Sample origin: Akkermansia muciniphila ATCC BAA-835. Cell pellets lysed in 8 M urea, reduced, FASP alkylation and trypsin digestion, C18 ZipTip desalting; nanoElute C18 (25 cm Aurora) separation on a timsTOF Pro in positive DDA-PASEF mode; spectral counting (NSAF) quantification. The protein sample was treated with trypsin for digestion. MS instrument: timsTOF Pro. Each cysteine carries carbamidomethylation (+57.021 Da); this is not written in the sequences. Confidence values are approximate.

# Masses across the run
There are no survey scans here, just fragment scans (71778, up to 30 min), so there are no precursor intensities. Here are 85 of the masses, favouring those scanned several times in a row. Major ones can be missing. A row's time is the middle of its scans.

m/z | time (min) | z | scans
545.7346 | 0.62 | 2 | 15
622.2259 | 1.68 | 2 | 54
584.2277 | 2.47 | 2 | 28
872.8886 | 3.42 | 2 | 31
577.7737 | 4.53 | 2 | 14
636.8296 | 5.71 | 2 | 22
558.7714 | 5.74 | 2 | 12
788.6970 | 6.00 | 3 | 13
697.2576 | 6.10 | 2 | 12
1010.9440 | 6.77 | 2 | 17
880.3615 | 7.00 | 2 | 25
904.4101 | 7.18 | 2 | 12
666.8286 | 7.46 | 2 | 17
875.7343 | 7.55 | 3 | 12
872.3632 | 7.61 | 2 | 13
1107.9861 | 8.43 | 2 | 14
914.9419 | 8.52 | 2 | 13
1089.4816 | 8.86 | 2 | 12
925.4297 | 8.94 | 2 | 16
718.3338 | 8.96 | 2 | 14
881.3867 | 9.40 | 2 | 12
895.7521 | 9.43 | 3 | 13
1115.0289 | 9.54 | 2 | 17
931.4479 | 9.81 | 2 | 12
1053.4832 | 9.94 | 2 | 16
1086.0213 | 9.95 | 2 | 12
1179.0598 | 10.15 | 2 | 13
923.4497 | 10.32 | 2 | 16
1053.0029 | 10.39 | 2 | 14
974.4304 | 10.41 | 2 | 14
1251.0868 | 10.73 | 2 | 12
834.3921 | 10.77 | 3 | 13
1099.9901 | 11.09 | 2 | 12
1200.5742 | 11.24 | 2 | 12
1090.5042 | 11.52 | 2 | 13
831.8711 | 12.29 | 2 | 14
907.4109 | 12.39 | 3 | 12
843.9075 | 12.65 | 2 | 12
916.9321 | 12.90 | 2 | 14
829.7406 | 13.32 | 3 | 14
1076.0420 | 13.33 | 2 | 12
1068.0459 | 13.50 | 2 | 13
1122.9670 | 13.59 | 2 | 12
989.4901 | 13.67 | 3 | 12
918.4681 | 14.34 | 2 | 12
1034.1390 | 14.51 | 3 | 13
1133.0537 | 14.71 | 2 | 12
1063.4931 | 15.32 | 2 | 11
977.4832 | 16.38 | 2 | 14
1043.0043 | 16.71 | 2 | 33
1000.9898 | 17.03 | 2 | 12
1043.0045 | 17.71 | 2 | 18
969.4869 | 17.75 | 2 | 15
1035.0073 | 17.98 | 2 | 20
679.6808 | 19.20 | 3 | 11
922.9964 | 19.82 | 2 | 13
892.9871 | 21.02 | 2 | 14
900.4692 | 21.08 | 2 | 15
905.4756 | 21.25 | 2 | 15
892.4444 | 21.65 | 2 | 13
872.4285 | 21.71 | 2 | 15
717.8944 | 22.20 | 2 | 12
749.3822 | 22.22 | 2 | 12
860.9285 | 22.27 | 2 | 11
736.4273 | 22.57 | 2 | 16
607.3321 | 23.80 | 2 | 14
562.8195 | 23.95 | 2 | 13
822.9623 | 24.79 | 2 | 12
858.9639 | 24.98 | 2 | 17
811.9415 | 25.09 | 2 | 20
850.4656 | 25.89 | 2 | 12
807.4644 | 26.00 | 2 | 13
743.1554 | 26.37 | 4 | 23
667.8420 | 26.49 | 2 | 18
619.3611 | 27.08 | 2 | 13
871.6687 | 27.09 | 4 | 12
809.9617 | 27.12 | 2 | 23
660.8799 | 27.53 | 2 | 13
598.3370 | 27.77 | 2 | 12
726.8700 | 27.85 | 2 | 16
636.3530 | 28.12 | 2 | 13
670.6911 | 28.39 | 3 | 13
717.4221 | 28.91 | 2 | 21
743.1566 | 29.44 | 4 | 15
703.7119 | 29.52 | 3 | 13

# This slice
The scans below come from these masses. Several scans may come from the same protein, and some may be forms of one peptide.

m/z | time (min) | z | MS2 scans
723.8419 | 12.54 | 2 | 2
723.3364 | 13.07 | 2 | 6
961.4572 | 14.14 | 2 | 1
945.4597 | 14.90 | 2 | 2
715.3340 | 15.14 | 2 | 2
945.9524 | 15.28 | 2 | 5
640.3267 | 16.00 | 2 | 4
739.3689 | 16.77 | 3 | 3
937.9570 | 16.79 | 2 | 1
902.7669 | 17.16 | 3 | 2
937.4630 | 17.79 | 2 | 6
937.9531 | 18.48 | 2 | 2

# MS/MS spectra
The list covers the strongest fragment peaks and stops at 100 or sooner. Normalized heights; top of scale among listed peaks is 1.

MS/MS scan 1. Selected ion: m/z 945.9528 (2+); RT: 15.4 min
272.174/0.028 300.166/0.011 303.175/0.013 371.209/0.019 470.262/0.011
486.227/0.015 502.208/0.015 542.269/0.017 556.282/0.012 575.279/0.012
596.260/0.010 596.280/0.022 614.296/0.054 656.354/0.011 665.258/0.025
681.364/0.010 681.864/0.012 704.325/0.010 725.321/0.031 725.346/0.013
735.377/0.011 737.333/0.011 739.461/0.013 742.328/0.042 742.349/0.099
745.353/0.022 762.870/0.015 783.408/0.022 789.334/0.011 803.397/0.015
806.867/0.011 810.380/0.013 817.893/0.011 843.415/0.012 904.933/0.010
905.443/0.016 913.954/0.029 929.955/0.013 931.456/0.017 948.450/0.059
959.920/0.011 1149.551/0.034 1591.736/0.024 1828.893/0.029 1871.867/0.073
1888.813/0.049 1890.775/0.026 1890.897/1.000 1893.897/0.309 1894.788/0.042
Call: WLAN[Deamidated]GAQPSETVNSM[Oxidation]IR
Confidence in the match: moderate
Could also be: none found
Marked peaks: a2 272.174 | b2 300.166 | b3 371.209 | b4 486.227 | y10++ 575.279 | b6-H2O 596.280 | b6 614.296 | b7-NH3 725.321 | y6 735.377 | b7 742.349 | precursor-CH4SO++ 913.954 | y8-NH3 948.450 | y10 1149.551 | y15 1591.736 | precursor 1890.897

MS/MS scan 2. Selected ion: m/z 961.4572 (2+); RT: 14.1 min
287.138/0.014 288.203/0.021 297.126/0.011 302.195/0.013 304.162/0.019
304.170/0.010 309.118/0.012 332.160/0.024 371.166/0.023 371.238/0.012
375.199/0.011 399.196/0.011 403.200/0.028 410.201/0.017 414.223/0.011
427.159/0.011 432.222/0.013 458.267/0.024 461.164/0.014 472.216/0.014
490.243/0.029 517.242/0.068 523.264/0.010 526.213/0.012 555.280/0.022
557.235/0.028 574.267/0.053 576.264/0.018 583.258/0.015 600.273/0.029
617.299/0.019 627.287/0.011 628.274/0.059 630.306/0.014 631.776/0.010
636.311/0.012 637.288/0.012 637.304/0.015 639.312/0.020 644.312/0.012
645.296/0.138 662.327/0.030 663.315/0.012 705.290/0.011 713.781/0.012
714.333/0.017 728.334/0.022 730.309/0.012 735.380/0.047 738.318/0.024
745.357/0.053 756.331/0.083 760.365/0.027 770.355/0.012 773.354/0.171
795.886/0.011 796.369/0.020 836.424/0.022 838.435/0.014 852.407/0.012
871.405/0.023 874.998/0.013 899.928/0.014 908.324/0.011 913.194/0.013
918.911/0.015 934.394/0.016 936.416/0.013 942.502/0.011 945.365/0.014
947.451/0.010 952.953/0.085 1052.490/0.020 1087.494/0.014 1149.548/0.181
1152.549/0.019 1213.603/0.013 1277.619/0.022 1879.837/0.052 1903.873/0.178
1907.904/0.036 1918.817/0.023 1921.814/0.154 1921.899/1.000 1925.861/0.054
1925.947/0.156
Call: W[Dioxidation]LANGAQPSETVNSM[Oxidation]IR
Confidence in the match: high
Could also be: none found
Marked peaks: y2 288.203 | a2 304.162 | b2 332.160 | int(NGAQ) 371.166 | y3-CH4SO 371.238 | a3 375.199 | b3 403.200 | y4-CH4SO 458.267 | b4 517.242 | b5-NH3 557.235 | b5 574.267 | a6 617.299 | b6-H2O 627.287 | b6-NH3 628.274 | y11-H2O++ 630.306 | y5 636.311 | y11++ 639.312 | b6 645.296 | y6 735.380 | a7 745.357 | b7-NH3 756.331 | y14++ 760.365 | b7 773.354 | y15++ 795.886 | y7 836.424 | y16++ 852.407 | y8-H2O 947.451 | precursor-NH3++ 952.953 | y9 1052.490 | y10 1149.548 | y11 1277.619 | precursor 1921.899

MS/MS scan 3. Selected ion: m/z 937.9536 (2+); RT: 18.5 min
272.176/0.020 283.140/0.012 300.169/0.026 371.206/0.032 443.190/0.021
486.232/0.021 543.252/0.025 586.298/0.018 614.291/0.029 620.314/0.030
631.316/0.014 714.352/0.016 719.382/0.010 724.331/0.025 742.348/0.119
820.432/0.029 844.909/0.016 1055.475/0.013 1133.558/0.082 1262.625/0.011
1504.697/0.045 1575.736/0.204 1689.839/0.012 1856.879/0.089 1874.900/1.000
Call: WLAN[Deamidated]GAQPSETVNSMIR
Confidence in the match: very high
Could also be: none found
Marked peaks: a2 272.176 | b2 300.169 | b3 371.206 | b4 486.232 | b5 543.252 | a6 586.298 | b6 614.291 | y5 620.314 | y11++ 631.316 | a7 714.352 | y6 719.382 | b7-H2O 724.331 | b7 742.348 | y7 820.432 | y16++ 844.909 | b10 1055.475 | y10 1133.558 | y14 1504.697 | y15 1575.736 | precursor 1874.900

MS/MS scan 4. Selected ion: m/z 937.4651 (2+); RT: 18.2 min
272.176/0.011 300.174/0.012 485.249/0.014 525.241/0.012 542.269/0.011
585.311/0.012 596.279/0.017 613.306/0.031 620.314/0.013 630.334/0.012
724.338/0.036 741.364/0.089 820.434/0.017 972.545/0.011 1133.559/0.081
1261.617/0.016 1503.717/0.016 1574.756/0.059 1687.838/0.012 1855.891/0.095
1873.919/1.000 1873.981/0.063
Compared with scan 3, the neutral mass is about 0.98 Da lighter. The peaks in common include that scan's y5, y7 and y10. Shifted by that mass: that scan's b4 to 485.249, b5 to 542.269, b6 to 613.306, b7 to 741.364, y14 to 1503.717.
Call: WLANGAQPSETVNSMIR
Confidence in the match: very high
Could also be: none found
Marked peaks: a2 272.176 | b4 485.249 | b5-NH3 525.241 | b5 542.269 | a6 585.311 | b6-NH3 596.279 | b6 613.306 | y5 620.314 | b7-NH3 724.338 | b7 741.364 | y7 820.434 | y10 1133.559 | y11 1261.617 | y14 1503.717 | y15 1574.756 | y16 1687.838 | precursor 1873.919

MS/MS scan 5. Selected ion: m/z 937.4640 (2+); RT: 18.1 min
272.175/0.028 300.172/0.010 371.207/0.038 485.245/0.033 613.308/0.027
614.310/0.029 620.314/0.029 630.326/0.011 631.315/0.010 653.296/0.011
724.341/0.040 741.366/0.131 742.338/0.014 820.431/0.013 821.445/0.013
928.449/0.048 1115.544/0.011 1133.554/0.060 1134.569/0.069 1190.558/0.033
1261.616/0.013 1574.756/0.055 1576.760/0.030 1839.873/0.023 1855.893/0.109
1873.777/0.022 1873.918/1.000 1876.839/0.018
The same precursor as scan 4 and at about the same time. Shared peaks include scan 4's b4, b6, b7, y5, y7, y10, y11 and y15.
Call: WLANGAQPSETVNSMIR
Confidence in the match: high
Could also be: none found
Marked peaks: a2 272.175 | b2 300.172 | b3 371.207 | b4 485.245 | b6 613.308 | y5 620.314 | y11++ 631.315 | b7-NH3 724.341 | b7 741.366 | y7 820.431 | precursor-H2O++ 928.449 | y10-H2O 1115.544 | y10 1133.554 | y11 1261.616 | y15 1574.756 | precursor 1873.918

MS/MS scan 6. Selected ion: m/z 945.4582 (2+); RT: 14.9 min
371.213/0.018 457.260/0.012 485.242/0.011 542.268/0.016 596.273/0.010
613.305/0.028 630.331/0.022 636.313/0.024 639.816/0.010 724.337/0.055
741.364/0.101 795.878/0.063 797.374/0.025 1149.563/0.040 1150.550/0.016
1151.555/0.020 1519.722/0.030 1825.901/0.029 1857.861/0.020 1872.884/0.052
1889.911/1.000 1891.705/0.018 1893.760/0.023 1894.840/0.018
Against scan 4, the neutral mass is about 15.99 Da heavier. The peaks in common include that scan's b4, b5, b6 and b7. Shifted by that mass: that scan's y5 to 636.313, y10 to 1149.563, y14 to 1519.722.
Call: WLANGAQPSETVNSM[Oxidation]IR
Confidence in the match: high
Could also be: none found
Marked peaks: b3 371.213 | b4 485.242 | b5 542.268 | b6-NH3 596.273 | b6 613.305 | y5 636.313 | b7-NH3 724.337 | b7 741.364 | y15++ 795.878 | y10 1149.563 | y14 1519.722 | precursor 1889.911

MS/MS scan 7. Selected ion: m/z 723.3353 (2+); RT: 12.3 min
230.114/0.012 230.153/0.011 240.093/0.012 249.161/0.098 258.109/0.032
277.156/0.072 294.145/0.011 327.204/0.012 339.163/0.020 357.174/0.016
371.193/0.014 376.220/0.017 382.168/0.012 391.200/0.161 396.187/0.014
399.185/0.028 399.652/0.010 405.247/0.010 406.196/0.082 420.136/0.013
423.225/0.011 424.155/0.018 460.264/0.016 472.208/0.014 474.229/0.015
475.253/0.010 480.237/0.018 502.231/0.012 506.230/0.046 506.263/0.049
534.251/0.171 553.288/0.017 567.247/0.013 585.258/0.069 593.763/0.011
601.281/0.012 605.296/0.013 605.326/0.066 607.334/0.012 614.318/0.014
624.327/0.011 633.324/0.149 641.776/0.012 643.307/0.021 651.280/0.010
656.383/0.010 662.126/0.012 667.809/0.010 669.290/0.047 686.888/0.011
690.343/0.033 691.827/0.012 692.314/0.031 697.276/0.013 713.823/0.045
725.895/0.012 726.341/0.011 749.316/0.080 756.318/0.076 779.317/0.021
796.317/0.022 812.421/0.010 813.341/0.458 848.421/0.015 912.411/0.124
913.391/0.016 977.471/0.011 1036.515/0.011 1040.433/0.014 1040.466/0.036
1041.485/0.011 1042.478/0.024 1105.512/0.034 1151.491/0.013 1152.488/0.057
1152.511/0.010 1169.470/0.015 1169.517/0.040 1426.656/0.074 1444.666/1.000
Call: YIEQVGSYDPM[Oxidation]K
Confidence in the match: very high
Could also be: none found
Marked peaks: int(EQ-CO) 230.114 | a2 249.161 | int(EQ) 258.109 | b2 277.156 | y2 294.145 | y3-CH4SO 327.204 | int(EQV-H2O) 339.163 | int(EQV) 357.174 | int(IEQ) 371.193 | y3 391.200 | b3 406.196 | y4 506.230 | b4 534.251 | y10++ 585.258 | a5 605.326 | b5 633.324 | y5-H2O 651.280 | y5 669.290 | b6 690.343 | y6 756.318 | y7-NH3 796.317 | y7 813.341 | y8 912.411 | y9 1040.466 | y10-CH4SO 1105.512 | y10-H2O 1151.491 | y10-NH3 1152.488 | b10 1152.511 | y10 1169.517

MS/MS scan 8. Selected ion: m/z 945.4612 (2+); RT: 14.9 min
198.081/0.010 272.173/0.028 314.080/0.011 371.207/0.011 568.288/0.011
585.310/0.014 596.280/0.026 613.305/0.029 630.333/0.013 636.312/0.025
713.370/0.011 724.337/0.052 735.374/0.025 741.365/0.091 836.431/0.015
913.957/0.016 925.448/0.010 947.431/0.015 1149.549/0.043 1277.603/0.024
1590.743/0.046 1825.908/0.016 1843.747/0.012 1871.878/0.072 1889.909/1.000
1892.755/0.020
The same precursor as scan 6 and at about the same time. Recurring here: that scan's b3, b6, b7, y5 and y10.
Call: WLANGAQPSETVNSM[Oxidation]IR
Confidence in the match: very high
Could also be: none found
Marked peaks: a2 272.173 | b3 371.207 | a6 585.310 | b6-NH3 596.280 | b6 613.305 | y5 636.312 | a7 713.370 | b7-NH3 724.337 | y6 735.374 | b7 741.365 | y7 836.431 | b9 925.448 | y10 1149.549 | y11 1277.603 | y15 1590.743 | precursor 1889.909

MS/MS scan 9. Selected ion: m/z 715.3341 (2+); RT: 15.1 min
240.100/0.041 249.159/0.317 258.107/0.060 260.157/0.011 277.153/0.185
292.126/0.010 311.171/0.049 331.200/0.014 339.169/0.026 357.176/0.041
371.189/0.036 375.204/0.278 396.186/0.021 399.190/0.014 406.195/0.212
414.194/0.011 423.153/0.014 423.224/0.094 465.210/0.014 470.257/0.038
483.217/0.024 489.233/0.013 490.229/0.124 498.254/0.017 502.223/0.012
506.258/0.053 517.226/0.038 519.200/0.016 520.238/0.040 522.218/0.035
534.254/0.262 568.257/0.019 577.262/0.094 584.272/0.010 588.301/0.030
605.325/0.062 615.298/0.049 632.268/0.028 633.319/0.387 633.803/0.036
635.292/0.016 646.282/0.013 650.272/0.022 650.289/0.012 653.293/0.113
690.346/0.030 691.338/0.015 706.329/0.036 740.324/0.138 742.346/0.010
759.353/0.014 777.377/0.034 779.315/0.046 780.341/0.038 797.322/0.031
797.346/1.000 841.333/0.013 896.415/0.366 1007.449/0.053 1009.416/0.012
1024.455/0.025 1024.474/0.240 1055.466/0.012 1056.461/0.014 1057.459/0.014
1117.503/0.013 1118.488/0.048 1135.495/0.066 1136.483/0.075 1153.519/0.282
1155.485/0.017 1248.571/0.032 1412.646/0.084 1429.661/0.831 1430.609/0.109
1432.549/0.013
Against scan 7, the neutral mass is about 16.00 Da lighter. Recurring here: that scan's b2, b3, b4, b5 and b6. Moved by the same mass: scan 7's y3 to 375.204, y4 to 490.229, y5 to 653.293, y6 to 740.324, y7 to 797.346.
Call: YIEQVGSYDPMK
Confidence in the match: very high
Could also be: none found
Marked peaks: a2 249.159 | int(EQ) 258.107 | b2 277.153 | int(EQV) 357.176 | int(IEQ) 371.189 | y3 375.204 | b3 406.195 | int(EQVG) 414.194 | int(GSYD) 423.153 | int(IEQV) 470.257 | y4 490.229 | a4 506.258 | b4-NH3 517.226 | b4 534.254 | y10-H2O++ 568.257 | y10++ 577.262 | a5 605.325 | b5 633.319 | y11++ 633.803 | y5 653.293 | b6 690.346 | precursor-H2O++ 706.329 | y6 740.324 | b7 777.377 | y7 797.346 | y8 896.415 | y9-NH3 1007.449 | y9 1024.474 | b9 1055.466 | b9 13C 1056.461 | b9 13C2 1057.459 | b10-NH3 1135.495 | y10-NH3 1136.483 | y10 1153.519 | precursor 1429.661

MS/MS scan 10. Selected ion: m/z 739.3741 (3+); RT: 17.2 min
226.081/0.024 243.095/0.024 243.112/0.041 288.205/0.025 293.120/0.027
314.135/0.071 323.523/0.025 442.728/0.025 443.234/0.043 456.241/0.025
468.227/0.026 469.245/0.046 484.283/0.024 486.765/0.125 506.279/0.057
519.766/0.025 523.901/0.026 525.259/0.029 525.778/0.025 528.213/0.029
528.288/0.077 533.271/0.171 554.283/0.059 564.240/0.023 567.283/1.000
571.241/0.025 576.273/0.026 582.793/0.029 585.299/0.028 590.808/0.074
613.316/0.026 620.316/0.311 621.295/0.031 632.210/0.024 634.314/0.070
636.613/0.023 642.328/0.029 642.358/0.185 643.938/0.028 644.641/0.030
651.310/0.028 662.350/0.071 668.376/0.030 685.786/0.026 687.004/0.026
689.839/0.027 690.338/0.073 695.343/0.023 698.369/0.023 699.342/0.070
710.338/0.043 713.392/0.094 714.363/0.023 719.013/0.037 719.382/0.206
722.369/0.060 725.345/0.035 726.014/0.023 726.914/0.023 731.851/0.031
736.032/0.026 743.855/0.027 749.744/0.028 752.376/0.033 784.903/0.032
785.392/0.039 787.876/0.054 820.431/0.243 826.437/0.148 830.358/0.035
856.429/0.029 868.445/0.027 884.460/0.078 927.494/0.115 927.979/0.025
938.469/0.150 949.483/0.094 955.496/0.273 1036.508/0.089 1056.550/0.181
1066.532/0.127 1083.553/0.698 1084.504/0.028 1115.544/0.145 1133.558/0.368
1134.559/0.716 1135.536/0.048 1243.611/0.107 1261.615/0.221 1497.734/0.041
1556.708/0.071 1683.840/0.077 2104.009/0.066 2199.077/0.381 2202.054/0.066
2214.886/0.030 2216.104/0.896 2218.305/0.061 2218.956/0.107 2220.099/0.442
Compared with scan 4, this peptide measures about 342.18 Da heavier. Shared peaks include scan 4's y5, y7, y10 and y11. Shifted by that mass: that scan's b5 to 884.460 (b8 here), b6 to 955.496 (b9 here), b7 to 1083.553 (b10 here).
Call: VDKWLANGAQPSETVNSMIR
Confidence in the match: very high
Could also be: none found
Marked peaks: y2 288.205 | int(PSE) 314.135 | b8++ 442.728 | b9-H2O++ 469.245 | y4 506.279 | b10-H2O++ 533.271 | y10++ 567.283 | b11++ 590.808 | y5 620.316 | b12++ 634.314 | b5 642.358 | b13-H2O++ 689.839 | b13-NH3++ 690.338 | y13++ 695.343 | b6 713.392 | y6 719.382 | y14-NH3++ 743.855 | y14++ 752.376 | y15++ 787.876 | y7 820.431 | b8 884.460 | b9-NH3 938.469 | y8 949.483 | b9 955.496 | y9 1036.508 | b10-NH3 1066.532 | b10 1083.553 | y10-H2O 1115.544 | y10 1133.558 | y11-H2O 1243.611 | y11 1261.615 | b14 1497.734 | precursor 2216.104

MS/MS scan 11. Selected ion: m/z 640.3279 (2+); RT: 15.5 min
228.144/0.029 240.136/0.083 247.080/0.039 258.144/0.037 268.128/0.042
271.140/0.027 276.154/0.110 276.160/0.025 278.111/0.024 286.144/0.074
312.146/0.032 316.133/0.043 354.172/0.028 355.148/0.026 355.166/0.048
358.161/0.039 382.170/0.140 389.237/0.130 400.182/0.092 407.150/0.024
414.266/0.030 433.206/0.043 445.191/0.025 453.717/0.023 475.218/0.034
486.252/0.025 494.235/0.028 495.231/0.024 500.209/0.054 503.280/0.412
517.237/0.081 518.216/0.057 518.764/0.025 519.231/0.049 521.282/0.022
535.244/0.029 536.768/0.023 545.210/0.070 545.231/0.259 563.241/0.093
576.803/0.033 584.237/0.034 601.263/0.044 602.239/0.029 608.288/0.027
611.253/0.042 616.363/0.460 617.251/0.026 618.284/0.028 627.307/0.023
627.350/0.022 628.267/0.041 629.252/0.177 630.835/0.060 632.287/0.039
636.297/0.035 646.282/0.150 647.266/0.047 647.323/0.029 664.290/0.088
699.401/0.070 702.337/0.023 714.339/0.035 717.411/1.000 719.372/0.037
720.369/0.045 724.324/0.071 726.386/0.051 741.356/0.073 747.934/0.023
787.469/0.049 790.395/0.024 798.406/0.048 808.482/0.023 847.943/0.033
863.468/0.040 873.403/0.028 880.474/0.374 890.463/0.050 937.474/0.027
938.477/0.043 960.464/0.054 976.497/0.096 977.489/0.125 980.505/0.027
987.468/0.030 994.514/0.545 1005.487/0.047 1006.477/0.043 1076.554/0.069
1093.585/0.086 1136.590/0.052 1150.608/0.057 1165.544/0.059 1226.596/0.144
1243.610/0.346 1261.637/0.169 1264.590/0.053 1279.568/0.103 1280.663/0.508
Call: EGVNYTINLEK
Confidence in the match: very high
Could also be: none found
Marked peaks: a3 258.144 | b3-H2O 268.128 | int(GVN) 271.140 | y2 276.154 | int(NY) 278.111 | b4-H2O 382.170 | y3 389.237 | b4 400.182 | y4-NH3 486.252 | y4 503.280 | b5-H2O 545.231 | b5 563.241 | y5 616.363 | a6 636.297 | b6-H2O 646.282 | b6-NH3 647.266 | b6 664.290 | y6-H2O 699.401 | y6 717.411 | b8-H2O 873.403 | y7 880.474 | y8-H2O 976.497 | y8-NH3 977.489 | b9-NH3 987.468 | y8 994.514 | y9-NH3 1076.554 | y9 1093.585 | y10 1150.608

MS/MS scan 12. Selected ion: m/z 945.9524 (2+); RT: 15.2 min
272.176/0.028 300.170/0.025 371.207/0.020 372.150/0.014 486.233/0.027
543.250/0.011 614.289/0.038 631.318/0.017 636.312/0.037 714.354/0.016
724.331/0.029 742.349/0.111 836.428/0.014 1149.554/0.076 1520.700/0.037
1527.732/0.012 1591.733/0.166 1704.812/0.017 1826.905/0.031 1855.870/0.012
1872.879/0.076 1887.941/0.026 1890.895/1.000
Compared with scan 8, the neutral mass is about 0.98 Da heavier. The peaks in common include that scan's b3, y5, y7 and y10. Moved by the same mass: scan 8's b6 to 614.289, b7 to 742.349, y15 to 1591.733.
Call: WLAN[Deamidated]GAQPSETVNSM[Oxidation]IR
Confidence in the match: very high
Could also be: none found
Marked peaks: a2 272.176 | b2 300.170 | b3 371.207 | int(N[Deamidated]GAQ) 372.150 | b4 486.233 | b5 543.250 | b6 614.289 | y5 636.312 | a7 714.354 | b7 742.349 | y7 836.428 | y10 1149.554 | y14 1520.700 | y15-CH4SO 1527.732 | y15 1591.733 | y16 1704.812 | precursor 1890.895

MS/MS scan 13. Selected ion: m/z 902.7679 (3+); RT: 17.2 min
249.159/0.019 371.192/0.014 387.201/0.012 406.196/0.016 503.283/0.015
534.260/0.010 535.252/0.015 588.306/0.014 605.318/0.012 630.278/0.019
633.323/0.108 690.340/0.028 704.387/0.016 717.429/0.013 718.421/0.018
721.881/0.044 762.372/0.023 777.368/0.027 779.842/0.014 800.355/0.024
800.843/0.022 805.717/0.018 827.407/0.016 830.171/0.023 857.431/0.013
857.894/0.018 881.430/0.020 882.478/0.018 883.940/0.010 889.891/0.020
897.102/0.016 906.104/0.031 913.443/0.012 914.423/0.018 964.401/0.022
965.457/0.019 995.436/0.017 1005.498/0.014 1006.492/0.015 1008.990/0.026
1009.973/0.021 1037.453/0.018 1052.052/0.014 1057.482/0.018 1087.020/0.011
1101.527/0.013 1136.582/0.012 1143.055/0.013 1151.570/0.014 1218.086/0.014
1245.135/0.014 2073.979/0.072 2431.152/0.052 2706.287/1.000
Against scan 7, this peptide measures about 1260.63 Da heavier. Recurring here: scan 7's b3, b4, b5 and b6. Moved by the same mass: that scan's y7 to 2073.979 (y18 here).
Call: YIEQVGSYDPM[Oxidation]KEGVNYTINLEK
Confidence in the match: high
Could also be: none found
Marked peaks: a2 249.159 | int(IEQ) 371.192 | b3 406.196 | y4 503.283 | b4 534.260 | b5 633.323 | b6 690.340 | y12++ 704.387 | b7 777.368 | y15++ 883.940 | precursor-NH3+++ 897.102 | y16++ 965.457 | b17++ 995.436 | y17++ 1008.990 | b9-H2O 1037.453 | y19++ 1087.020 | y18 2073.979 | b21 2431.152 | precursor 2706.287

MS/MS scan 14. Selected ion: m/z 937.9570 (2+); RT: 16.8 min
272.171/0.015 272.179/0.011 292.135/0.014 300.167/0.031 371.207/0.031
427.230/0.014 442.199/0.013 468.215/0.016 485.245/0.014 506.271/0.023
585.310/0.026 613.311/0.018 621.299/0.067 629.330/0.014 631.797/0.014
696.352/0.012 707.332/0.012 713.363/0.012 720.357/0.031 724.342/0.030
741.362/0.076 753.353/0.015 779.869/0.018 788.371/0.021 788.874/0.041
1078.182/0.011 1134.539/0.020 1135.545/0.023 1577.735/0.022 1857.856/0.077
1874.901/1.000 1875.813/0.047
Compared with scan 4, the neutral mass is about 0.98 Da heavier. The peaks in common include that scan's b4, b6 and b7. Shifted by that mass: scan 4's y5 to 621.299, y10 to 1134.539.
Call: WLANGAQPSETVN[Deamidated]SMIR
Confidence in the match: very high
Could also be: none found
Marked peaks: a2 272.179 | b2 300.167 | b3 371.207 | b4-NH3 468.215 | b4 485.245 | y4 506.271 | a6 585.310 | b6 613.311 | y5 621.299 | y11++ 631.797 | a7 713.363 | y6 720.357 | b7-NH3 724.342 | b7 741.362 | y15-NH3++ 779.869 | y15++ 788.371 | y10 1134.539 | y10 13C 1135.545 | precursor 1874.901

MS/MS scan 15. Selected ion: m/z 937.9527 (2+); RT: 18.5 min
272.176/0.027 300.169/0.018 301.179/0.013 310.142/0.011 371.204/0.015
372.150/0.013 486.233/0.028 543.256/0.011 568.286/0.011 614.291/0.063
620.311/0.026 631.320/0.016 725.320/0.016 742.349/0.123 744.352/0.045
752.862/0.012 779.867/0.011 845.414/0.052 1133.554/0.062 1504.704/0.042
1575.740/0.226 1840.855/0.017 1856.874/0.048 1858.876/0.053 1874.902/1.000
The same precursor as scan 3 and at about the same time. Shared peaks include that scan's b5, b6, b7, y5, y10, y11++, y14 and y15.
Call: WLAN[Deamidated]GAQPSETVNSMIR
Confidence in the match: high
Could also be: none found
Marked peaks: a2 272.176 | b2 300.169 | b3 371.204 | int(N[Deamidated]GAQ) 372.150 | b4 486.233 | b5 543.256 | b6 614.291 | y5 620.311 | y11++ 631.320 | b7-NH3 725.320 | b7 742.349 | y14-NH3++ 744.352 | y14++ 752.862 | y15-NH3++ 779.867 | y10 1133.554 | y14 1504.704 | y15 1575.740 | precursor 1874.902

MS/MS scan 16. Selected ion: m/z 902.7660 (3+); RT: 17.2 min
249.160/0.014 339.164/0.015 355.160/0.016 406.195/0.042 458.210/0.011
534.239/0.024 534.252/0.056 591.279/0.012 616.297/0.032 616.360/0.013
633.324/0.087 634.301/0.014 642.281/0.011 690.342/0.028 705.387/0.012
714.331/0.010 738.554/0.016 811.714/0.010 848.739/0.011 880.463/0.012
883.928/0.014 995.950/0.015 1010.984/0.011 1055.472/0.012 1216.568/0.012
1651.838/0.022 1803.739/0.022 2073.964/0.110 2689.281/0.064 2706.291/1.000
The same precursor as scan 13 and at about the same time. Shared peaks include that scan's b3, b4, b5, b6, y15++ and y18.
Call: YIEQVGSYDPM[Oxidation]KEGVNYTINLEK
Confidence in the match: high
Could also be: none found
Marked peaks: a2 249.160 | b3 406.195 | b4 534.252 | b5-NH3 616.297 | y5 616.360 | b5 633.324 | b6 690.342 | b12++ 714.331 | y7 880.463 | y15++ 883.928 | b9 1055.472 | y14 1651.838 | y18 2073.964 | precursor 2706.291

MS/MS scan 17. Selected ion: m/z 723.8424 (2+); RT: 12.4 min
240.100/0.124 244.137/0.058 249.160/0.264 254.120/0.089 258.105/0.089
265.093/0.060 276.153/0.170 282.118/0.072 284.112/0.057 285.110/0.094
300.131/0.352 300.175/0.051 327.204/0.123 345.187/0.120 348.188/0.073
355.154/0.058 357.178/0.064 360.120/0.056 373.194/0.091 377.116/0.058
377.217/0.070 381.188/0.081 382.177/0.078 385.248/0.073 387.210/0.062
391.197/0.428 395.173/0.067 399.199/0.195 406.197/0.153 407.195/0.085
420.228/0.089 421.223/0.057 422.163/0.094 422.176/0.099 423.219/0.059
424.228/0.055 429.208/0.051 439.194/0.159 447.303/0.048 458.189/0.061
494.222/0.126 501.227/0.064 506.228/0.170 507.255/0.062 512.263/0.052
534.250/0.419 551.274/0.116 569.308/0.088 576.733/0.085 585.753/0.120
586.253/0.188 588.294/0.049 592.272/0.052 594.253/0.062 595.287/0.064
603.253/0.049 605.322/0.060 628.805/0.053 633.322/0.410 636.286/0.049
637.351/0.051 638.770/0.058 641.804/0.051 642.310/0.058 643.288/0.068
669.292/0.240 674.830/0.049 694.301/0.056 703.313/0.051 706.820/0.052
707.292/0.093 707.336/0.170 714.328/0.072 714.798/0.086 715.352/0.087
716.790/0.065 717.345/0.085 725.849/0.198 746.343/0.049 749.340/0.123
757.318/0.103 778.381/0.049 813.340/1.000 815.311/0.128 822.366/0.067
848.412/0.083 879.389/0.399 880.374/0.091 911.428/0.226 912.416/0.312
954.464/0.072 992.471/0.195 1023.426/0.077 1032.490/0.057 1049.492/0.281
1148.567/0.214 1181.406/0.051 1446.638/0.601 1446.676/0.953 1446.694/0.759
Call: YIEQVGSYDPM[Oxidation]K isolated at M+1
Confidence in the match: high
Could also be: none found
Marked peaks: a2 249.160 | y3-CH4SO 327.204 | int(EQV) 357.178 | int(DPM[Oxidation]) 360.120 | y3 391.197 | b3 406.197 | int(VGSY) 407.195 | y4 506.228 | b4 534.250 | b5 633.322 | y11++ 641.804 | y11++ 13C 642.310 | y5 669.292 | precursor-H2O++ 714.328 | y7 813.340 | y8-CH4SO 848.412 | y8 912.416

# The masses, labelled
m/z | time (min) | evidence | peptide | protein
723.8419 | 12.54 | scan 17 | YIEQVGSYDPM[Oxidation]K isolated at M+1 | rpsP
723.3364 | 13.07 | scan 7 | YIEQVGSYDPM[Oxidation]K | rpsP
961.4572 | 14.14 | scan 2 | W[Dioxidation]LANGAQPSETVNSM[Oxidation]IR | rpsP
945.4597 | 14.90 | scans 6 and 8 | WLANGAQPSETVNSM[Oxidation]IR | rpsP
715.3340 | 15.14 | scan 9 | YIEQVGSYDPMK | rpsP
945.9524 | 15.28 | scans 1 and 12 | WLAN[Deamidated]GAQPSETVNSM[Oxidation]IR | rpsP
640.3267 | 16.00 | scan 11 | EGVNYTINLEK | rpsP
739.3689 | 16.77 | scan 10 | VDKWLANGAQPSETVNSMIR | rpsP
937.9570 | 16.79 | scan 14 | WLANGAQPSETVN[Deamidated]SMIR | rpsP
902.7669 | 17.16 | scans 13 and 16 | YIEQVGSYDPM[Oxidation]KEGVNYTINLEK | rpsP
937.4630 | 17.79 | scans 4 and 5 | WLANGAQPSETVNSMIR | rpsP
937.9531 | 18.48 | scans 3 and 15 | WLAN[Deamidated]GAQPSETVNSMIR | rpsP

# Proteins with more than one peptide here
- Scans 2, 3, 4, 5, 6, 7, 8, 9, 10, 11, 12, 13, 14, 15, 16 and 17: 5 peptides of Small ribosomal subunit protein bS16 (rpsP, B2UMG5). These scans cover residues 33-75 of its 80 residues. Scan 1 may belong here too.